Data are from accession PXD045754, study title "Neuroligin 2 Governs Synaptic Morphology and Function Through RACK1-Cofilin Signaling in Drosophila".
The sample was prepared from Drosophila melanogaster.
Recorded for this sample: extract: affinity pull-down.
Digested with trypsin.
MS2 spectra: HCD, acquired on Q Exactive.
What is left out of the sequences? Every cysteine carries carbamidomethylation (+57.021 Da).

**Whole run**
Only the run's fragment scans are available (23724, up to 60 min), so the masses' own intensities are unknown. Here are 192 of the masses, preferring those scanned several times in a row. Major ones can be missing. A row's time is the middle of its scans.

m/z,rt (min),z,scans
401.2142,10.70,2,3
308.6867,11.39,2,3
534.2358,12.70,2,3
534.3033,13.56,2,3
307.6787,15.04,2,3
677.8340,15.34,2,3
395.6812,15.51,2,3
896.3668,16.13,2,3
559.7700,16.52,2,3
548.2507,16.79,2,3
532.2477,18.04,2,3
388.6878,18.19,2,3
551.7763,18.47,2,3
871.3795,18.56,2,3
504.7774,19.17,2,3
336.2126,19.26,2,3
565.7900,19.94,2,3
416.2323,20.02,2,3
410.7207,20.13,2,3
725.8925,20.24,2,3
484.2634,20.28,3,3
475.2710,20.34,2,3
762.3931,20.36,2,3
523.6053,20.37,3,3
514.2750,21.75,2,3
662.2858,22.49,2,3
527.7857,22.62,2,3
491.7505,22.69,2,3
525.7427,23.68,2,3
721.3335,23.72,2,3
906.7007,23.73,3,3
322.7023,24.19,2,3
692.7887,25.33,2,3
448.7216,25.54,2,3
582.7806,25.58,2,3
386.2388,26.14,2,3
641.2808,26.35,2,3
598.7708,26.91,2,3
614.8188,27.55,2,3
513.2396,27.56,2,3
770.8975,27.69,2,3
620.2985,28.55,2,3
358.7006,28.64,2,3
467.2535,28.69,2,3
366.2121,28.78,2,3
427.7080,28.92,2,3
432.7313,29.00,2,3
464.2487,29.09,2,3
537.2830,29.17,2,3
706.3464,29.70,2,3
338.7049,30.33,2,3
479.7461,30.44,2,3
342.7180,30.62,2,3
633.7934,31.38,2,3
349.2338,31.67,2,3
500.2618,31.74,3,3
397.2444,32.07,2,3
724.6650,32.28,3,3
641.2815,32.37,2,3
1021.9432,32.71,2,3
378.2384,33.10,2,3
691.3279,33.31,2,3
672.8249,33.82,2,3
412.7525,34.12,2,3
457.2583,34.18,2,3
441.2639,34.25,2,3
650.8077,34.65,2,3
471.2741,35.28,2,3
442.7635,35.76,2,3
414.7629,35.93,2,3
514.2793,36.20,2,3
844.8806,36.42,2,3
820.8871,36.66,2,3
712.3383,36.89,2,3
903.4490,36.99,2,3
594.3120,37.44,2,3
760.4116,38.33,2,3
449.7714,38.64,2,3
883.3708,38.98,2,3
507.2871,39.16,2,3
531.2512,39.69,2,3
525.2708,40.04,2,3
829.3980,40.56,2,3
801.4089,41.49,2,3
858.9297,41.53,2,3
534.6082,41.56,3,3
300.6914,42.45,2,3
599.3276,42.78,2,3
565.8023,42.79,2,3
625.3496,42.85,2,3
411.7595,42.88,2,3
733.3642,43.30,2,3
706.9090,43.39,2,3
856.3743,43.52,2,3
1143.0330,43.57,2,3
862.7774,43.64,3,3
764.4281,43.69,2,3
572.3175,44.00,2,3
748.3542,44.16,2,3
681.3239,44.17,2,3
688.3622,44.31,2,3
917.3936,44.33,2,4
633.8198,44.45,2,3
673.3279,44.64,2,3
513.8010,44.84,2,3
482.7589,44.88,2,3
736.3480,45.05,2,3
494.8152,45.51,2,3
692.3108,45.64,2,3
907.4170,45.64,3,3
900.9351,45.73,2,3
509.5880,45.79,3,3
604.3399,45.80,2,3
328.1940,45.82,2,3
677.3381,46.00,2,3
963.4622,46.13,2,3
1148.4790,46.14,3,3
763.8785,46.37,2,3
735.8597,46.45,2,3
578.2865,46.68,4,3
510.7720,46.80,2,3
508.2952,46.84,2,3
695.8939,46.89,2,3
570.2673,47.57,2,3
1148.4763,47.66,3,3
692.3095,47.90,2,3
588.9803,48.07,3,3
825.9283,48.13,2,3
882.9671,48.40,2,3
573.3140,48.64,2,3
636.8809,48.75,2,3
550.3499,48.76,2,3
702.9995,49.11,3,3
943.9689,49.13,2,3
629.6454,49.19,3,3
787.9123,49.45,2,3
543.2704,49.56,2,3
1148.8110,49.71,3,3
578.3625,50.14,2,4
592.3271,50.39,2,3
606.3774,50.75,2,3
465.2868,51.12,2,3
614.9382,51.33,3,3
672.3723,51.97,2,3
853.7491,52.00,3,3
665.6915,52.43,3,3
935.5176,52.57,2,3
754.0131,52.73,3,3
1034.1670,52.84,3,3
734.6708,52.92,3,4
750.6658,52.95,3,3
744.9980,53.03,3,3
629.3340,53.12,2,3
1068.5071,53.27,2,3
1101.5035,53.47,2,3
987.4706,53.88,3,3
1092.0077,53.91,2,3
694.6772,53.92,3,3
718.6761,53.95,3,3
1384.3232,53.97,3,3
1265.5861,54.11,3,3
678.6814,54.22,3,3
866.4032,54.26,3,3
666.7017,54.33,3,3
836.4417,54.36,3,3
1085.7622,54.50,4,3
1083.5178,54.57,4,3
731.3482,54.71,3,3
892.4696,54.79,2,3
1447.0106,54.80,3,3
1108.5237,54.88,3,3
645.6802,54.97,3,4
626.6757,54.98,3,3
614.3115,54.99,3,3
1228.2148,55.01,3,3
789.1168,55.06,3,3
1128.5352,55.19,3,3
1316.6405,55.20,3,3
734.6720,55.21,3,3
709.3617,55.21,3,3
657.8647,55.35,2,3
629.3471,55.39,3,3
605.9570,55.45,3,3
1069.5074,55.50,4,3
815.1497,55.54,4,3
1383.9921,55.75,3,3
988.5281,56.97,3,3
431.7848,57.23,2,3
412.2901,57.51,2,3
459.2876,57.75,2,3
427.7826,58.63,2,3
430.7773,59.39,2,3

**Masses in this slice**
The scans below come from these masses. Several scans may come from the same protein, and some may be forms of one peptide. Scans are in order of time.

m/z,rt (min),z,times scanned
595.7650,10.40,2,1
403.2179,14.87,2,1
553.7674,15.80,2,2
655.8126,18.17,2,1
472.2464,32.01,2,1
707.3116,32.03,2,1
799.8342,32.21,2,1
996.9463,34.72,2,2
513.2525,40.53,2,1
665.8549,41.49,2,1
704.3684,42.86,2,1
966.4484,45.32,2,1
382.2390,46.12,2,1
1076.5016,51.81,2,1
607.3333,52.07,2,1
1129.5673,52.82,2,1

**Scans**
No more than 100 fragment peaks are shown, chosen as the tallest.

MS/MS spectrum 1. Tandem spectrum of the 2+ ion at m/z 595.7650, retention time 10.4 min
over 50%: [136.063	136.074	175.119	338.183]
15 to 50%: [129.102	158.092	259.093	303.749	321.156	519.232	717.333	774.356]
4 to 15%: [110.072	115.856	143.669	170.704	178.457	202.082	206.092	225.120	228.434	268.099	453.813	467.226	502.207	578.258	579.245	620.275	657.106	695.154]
Candidate: GSSNAGPTPSCR [90%]
Marked peaks: 175.119: y1 +R, 519.232: y4 +PSC, 620.275: y5 +T, 717.333: y6 +P, 774.356: y7 +G, 158.092: y1-NH3, 502.207: y4-NH3

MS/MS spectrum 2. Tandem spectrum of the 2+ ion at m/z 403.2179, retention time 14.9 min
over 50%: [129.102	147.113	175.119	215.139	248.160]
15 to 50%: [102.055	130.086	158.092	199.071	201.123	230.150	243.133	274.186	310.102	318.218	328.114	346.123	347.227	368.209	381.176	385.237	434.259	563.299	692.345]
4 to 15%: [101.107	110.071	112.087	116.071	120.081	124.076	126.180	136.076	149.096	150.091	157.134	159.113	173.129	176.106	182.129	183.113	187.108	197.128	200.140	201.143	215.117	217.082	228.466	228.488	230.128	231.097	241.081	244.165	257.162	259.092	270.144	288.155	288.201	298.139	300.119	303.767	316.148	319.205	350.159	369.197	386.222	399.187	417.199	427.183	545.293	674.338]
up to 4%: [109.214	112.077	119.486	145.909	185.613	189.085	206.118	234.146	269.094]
Candidate: IEESVTK [99%]
Marked peaks: 147.113: y1 +K, 248.160: y2 +T, 347.227: y3 +V, 434.259: y4 +S, 563.299: y5 +E, 692.345: y6 +E, 243.133: b2 +IE, 129.102: y1-H2O, 130.086: y1-NH3, 230.150: y2-H2O, 545.293: y5-H2O, 674.338: y6-H2O, 215.139: a2, 270.144: internal-SVT-H2O, 288.155: internal-SVT, 298.139: internal-ESV-H2O, 316.148: internal-ESV, 328.114: internal-EES-H2O, 346.123: internal-EES, 417.199: internal-ESVT, 101.107: K immonium, 102.055: E immonium

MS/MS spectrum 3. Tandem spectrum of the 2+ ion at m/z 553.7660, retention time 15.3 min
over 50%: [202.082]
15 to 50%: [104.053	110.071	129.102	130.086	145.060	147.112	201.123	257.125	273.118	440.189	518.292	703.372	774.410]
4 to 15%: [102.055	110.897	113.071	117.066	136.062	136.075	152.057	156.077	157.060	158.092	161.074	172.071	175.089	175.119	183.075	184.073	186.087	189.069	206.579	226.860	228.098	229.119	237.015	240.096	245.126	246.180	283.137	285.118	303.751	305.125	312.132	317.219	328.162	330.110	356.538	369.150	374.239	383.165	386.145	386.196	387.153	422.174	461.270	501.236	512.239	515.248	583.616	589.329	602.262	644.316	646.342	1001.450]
Candidate: SGGMAGGAGSGAVK [99%]
Marked peaks: 147.112: y1 +K, 246.180: y2 +V, 317.219: y3 +A, 374.239: y4 +G, 461.270: y5 +S, 518.292: y6 +G, 589.329: y7 +A, 703.372: y9 +GG, 774.410: y10 +A, 145.060: b2 +SG, 202.082: b3 +G, 129.102: y1-H2O, 130.086: y1-NH3, 184.073: b3-H2O, 386.145: b5-H2O, 117.066: a2, 161.074: internal-GM-CO, 186.087: internal-AGG, 189.069: internal-GM, 257.125: internal-AGGA, 273.118: internal-GAGS, 104.053: M immonium

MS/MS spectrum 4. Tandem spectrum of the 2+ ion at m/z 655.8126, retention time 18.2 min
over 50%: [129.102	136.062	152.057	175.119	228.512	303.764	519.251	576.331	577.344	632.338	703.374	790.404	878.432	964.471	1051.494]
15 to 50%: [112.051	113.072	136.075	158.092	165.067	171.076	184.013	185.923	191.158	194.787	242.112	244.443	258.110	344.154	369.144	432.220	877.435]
Candidate: ASTSSSSALSAGER [99%]
Marked peaks: 175.119: y1 +R, 432.220: y4 +AGE, 519.251: y5 +S, 632.338: y6 +L, 703.374: y7 +A, 790.404: y8 +S, 877.435: y9 +S, 964.471: y10 +S, 1051.494: y11 +S, 158.092: y1-NH3, 344.154: y3-NH3, 242.112: b3-H2O, 258.110: internal-AGE

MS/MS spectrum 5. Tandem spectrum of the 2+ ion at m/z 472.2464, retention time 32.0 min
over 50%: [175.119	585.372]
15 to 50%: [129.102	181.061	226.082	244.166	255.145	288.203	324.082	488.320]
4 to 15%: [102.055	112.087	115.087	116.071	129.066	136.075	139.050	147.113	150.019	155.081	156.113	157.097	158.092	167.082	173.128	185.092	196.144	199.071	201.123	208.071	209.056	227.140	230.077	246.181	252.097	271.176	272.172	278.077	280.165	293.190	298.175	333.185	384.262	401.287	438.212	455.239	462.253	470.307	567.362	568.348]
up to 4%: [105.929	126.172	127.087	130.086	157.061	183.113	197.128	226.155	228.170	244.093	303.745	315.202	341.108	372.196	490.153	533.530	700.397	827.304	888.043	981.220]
Candidate: ENDPSLLR [99%]
Marked peaks: 175.119: y1 +R, 288.203: y2 +L, 401.287: y3 +L, 488.320: y4 +S, 585.372: y5 +P, 293.190: y5^2, 700.397: y6 +D, 244.093: b2 +EN, 158.092: y1-NH3, 271.176: y2-NH3, 384.262: y3-NH3, 470.307: y4-H2O, 567.362: y5-H2O, 568.348: y5-NH3, 226.082: b2-H2O, 341.108: b3-H2O, 102.055: a1, 157.097: internal-PS-CO, 167.082: internal-PS-H2O, 173.128: internal-SL-CO, 183.113: internal-SL-H2O, 185.092: internal-PS, 201.123: internal-SL, 230.077: internal-ND, 280.165: internal-PSL-H2O, 298.175: internal-PSL, 112.087: R-NH3 immonium

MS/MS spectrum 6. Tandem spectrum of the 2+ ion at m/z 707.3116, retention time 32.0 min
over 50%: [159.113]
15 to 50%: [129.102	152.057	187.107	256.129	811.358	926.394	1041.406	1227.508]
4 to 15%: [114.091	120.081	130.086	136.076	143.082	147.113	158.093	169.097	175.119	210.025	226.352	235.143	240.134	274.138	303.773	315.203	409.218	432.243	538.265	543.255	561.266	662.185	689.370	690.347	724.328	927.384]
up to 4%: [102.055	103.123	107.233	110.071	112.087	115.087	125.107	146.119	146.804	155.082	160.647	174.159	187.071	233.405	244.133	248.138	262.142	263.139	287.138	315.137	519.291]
Candidate: SVSVDDSGEEFSR [99%]
Marked peaks: 175.119: y1 +R, 409.218: y3 +FS, 538.265: y4 +E, 724.328: y6 +GE, 811.358: y7 +S, 926.394: y8 +D, 1041.406: y9 +D, 1227.508: y11 +SV, 187.107: b2 +SV, 274.138: b3 +S, 158.093: y1-NH3, 169.097: b2-H2O, 256.129: b3-H2O, 159.113: a2, 187.071: internal-GE, 102.055: E immonium, 112.087: R-NH3 immonium, 120.081: F immonium

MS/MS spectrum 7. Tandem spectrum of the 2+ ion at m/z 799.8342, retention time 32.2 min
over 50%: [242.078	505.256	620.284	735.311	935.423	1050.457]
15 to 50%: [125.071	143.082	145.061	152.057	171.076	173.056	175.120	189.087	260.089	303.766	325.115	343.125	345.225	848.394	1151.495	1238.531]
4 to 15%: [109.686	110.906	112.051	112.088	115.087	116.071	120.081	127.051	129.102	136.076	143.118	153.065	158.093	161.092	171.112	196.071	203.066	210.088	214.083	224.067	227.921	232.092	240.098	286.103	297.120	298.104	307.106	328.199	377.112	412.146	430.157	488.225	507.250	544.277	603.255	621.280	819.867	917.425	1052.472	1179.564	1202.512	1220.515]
Candidate: DGSTSTDSLDDCGLR [99%]
Marked peaks: 175.120: y1 +R, 345.225: y3 +GL, 505.256: y4 +C, 620.284: y5 +D, 735.311: y6 +D, 848.394: y7 +L, 935.423: y8 +S, 1050.457: y9 +D, 1151.495: y10 +T, 1238.531: y11 +S, 173.056: b2 +DG, 260.089: b3 +S, 158.093: y1-NH3, 328.199: y3-NH3, 488.225: y4-NH3, 603.255: y5-NH3, 917.425: y8-H2O, 1220.515: y11-H2O, 242.078: b3-H2O, 343.125: b4-H2O, 430.157: b5-H2O, 145.061: a2, 232.092: a3, 143.118: internal-GL-CO, 161.092: internal-ST-CO, 171.076: internal-ST-H2O, 171.112: internal-GL, 189.087: internal-ST, 203.066: internal-DS, 112.088: R-NH3 immonium

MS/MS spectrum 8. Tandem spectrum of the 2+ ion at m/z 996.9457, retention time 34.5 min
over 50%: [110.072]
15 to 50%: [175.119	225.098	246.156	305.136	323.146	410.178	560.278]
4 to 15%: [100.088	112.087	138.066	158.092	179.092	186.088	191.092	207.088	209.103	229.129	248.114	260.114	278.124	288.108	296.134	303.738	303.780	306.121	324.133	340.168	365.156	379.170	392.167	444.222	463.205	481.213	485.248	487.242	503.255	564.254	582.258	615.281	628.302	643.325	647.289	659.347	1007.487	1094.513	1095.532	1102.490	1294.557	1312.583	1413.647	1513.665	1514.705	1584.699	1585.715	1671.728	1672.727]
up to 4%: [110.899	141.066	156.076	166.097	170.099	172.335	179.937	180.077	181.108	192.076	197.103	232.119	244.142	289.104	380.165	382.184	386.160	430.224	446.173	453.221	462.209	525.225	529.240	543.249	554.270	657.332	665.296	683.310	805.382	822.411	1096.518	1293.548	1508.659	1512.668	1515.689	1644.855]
Candidate: no reliable match

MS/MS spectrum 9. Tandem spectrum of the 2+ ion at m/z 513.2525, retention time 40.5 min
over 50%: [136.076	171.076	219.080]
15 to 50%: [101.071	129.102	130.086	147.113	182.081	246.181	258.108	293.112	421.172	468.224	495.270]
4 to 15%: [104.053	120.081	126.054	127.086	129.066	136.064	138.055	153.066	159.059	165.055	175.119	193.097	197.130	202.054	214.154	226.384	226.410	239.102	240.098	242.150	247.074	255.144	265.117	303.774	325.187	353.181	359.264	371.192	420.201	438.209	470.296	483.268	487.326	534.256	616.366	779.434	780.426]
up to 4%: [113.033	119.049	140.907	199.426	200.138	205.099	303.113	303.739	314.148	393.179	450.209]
Candidate: DMYEQIVK [99%]
Marked peaks: 147.113: y1 +K, 246.181: y2 +V, 359.264: y3 +I, 487.326: y4 +Q, 616.366: y5 +E, 779.434: y6 +Y, 247.074: b2 +DM, 129.102: y1-H2O, 130.086: y1-NH3, 470.296: y4-NH3, 219.080: a2, 353.181: internal-EQI-H2O, 371.192: internal-EQI, 421.172: internal-YEQ, 534.256: internal-YEQI, 101.071: Q immonium, 104.053: M immonium, 136.076: Y immonium

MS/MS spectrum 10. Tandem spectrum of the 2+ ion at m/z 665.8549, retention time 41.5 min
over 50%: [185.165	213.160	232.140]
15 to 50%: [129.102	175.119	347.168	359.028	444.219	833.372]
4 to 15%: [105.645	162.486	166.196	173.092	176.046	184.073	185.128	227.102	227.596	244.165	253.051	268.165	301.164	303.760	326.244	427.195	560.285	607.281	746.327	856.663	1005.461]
Candidate: IVLATPEYPN(+0.98)GR [99%]
Marked peaks: 175.119: y1 +R, 232.140: y2 +G, 347.168: y3 +N(+0.98), 444.219: y4 +P, 607.281: y5 +Y, 833.372: y7 +PE, 1005.461: y9 +AT, 213.160: b2 +IV, 326.244: b3 +L, 427.195: y4-NH3, 185.165: a2, 173.092: internal-AT, 185.128: internal-LA, 227.102: internal-PE

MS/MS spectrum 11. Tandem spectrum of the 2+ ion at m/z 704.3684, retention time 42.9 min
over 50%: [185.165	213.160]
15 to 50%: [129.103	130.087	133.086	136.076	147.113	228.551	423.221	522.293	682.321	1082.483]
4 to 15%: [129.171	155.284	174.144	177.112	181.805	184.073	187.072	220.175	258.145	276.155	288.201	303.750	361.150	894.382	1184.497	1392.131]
Candidate: IVIGNQTCVFEK [99%]
Marked peaks: 147.113: y1 +K, 276.155: y2 +E, 423.221: y3 +F, 522.293: y4 +V, 682.321: y5 +C, 1082.483: y9, 213.160: b2 +IV, 129.103: y1-H2O, 130.087: y1-NH3, 258.145: y2-H2O, 185.165: a2

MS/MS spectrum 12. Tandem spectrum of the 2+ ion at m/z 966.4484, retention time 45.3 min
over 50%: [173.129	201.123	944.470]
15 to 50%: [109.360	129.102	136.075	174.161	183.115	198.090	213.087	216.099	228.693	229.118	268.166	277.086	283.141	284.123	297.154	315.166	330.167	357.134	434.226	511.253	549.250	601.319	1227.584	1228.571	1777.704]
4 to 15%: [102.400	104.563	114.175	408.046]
Candidate: TVEVEM(+15.99)PADPANLDSEAK [90%]
Marked peaks: 434.226: y4, 549.250: y5 +D, 944.470: y9, 1227.584: y12 +PAD, 201.123: b2 +TV, 330.167: b3 +E, 129.102: y1-H2O, 183.115: b2-H2O, 173.129: a2, 213.087: internal-DP, 229.118: internal-VE, 277.086: internal-EM(+15.99), 283.141: internal-PAN, 284.123: internal-PAD, 511.253: internal-PANLD

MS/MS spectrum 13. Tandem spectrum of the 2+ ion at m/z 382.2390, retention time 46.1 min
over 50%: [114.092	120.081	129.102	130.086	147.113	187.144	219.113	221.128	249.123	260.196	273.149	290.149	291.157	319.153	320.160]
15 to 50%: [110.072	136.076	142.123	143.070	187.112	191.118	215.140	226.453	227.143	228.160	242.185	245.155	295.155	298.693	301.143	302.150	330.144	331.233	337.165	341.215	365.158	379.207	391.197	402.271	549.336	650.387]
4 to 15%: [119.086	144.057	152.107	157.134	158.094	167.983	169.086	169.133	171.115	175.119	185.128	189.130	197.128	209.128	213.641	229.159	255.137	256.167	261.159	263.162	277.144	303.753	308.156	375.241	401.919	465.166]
Candidate: ITFAALK [99%]
Marked peaks: 147.113: y1 +K, 260.196: y2 +L, 331.233: y3 +A, 402.271: y4 +A, 549.336: y5 +F, 650.387: y6 +T, 215.140: b2 +IT, 129.102: y1-H2O, 130.086: y1-NH3, 242.185: y2-H2O, 197.128: b2-H2O, 187.144: a2, 256.167: internal-AAL, 290.149: internal-FAA, 302.150: internal-TFA-H2O, 320.160: internal-TFA, 391.197: internal-TFAA, 120.081: F immonium

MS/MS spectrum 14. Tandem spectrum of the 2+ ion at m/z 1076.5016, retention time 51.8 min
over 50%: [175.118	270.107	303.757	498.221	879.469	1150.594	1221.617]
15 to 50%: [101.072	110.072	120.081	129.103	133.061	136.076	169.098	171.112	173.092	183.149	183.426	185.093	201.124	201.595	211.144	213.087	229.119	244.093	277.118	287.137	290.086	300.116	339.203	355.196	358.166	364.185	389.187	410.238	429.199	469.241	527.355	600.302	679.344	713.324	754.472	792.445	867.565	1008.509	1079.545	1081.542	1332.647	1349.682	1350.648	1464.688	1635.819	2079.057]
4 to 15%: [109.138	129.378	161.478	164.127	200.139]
Candidate: MSSPDGLDQAAAESLGNSFVR [99%]
Marked peaks: 175.118: y1 +R, 679.344: y6, 792.445: y7 +L, 879.469: y8 +S, 1008.509: y9 +E, 1079.545: y10 +A, 1150.594: y11 +A, 1221.617: y12 +A, 1349.682: y13 +Q, 1464.688: y14 +D, 1332.647: y13-NH3, 270.107: internal-PDG, 300.116: internal-SPD, 498.221: internal-PDGLD, 101.072: Q immonium, 120.081: F immonium

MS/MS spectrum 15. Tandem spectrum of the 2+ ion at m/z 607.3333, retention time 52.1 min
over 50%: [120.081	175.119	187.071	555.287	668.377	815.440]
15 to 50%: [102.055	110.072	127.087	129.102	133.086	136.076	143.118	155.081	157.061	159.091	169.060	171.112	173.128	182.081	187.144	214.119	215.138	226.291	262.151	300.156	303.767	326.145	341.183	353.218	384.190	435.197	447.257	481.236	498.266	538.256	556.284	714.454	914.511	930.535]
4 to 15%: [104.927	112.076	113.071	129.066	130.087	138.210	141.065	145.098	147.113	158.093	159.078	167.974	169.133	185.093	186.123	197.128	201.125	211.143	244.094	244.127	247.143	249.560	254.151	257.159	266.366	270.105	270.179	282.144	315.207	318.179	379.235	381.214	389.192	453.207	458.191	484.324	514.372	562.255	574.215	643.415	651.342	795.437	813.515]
Candidate: EGLVFLGPPER [99%]
Marked peaks: 175.119: y1 +R, 498.266: y4 +PPE, 555.287: y5 +G, 668.377: y6 +L, 815.440: y7 +F, 914.511: y8 +V, 187.071: b2 +EG, 300.156: b3 +L, 158.093: y1-NH3, 384.190: y3-NH3, 481.236: y4-NH3, 538.256: y5-NH3, 651.342: y6-NH3, 169.060: b2-H2O, 282.144: b3-H2O, 381.214: b4-H2O, 795.437: b8-H2O, 102.055: a1, 159.078: a2, 127.087: internal-GP-CO, 143.118: internal-GL-CO, 155.081: internal-GP, 171.112: internal-GL, 247.143: internal-VF, 270.179: internal-GLV, 318.179: internal-FLG, 120.081: F immonium
Another precursor seems to contribute: ATDNVAEIILR, 2+, precursor 607.84. Ions: 514.372: y4, 643.415: y5, 714.454: y6, 813.515: y7

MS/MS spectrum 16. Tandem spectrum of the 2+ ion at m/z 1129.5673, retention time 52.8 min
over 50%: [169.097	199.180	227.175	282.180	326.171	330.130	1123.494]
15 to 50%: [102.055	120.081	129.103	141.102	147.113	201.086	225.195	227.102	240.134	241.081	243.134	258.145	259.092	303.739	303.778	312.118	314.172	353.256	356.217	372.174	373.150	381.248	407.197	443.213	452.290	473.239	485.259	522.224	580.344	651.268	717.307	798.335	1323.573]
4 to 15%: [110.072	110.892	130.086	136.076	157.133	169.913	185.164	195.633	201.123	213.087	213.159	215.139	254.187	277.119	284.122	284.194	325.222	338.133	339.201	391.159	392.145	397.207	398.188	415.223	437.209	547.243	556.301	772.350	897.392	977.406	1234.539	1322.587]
Candidate: IIEEAPAIVAQPEVFEDMEK [99%]
Marked peaks: 147.113: y1 +K, 407.197: y3 +ME, 522.224: y4 +D, 651.268: y5 +E, 798.335: y6 +F, 897.392: y7 +V, 1123.494: y9 +PE, 1322.587: y11 +AQ, 227.175: b2 +II, 356.217: b3 +E, 485.259: b4 +E, 556.301: b5 +A, 129.103: y1-H2O, 130.086: y1-NH3, 258.145: y2-H2O, 1234.539: y10-NH3, 199.180: a2, 240.134: internal-APA, 282.180: internal-PAI, 312.118: internal-EEA-H2O, 326.171: internal-PEV, 330.130: internal-EEA, 372.174: internal-IEE, 381.248: internal-PAIV, 392.145: internal-FED, 443.213: internal-IEEA, 452.290: internal-PAIVA, 473.239: internal-PEVF, 580.344: internal-PAIVAQ, 717.307: internal-PEVFED, 102.055: E immonium, 120.081: F immonium

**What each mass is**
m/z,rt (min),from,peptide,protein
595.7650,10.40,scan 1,GSSNAGPTPSCR,Rbcn-3A
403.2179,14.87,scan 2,IEESVTK,Acc
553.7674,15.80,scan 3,SGGMAGGAGSGAVK,Rbcn-3A
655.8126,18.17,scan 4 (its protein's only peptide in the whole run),ASTSSSSALSAGER,brp (rests on one peptide)
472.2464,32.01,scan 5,ENDPSLLR,Acc
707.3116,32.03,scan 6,SVSVDDSGEEFSR,Rbcn-3A
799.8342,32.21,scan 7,DGSTSTDSLDDCGLR,Rbcn-3A
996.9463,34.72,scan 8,unknown,-
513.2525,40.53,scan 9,DMYEQIVK,Acc
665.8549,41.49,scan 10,IVLATPEYPN(+0.98)GR,Acc
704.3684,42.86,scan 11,IVIGNQTCVFEK,Acc
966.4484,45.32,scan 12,TVEVEM(+15.99)PADPANLDSEAK,Acc
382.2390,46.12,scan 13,ITFAALK,Acc
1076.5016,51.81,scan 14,MSSPDGLDQAAAESLGNSFVR,Acc
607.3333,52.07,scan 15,EGLVFLGPPER,Acc
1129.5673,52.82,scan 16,IIEEAPAIVAQPEVFEDMEK,Acc

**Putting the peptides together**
- Scans 1, 3, 6 and 7: 4 peptides of Uncharacterized protein DmX (Rbcn-3A, Q24593). These scans cover residues 226-237, 516-528 and 1859-1887 of its 3429 residues.
- Scans 2, 5, 9, 10, 11, 12, 13, 14, 15 and 16: 10 peptides of Acetyl-CoA carboxylase, isoform A (Acc, A1Z784). These scans cover residues 367-377, 524-543, 873-892, 1332-1352, 1472-1478, 1619-1625, 1795-1806, 2123-2140 and 2186-2193 of its 2482 residues.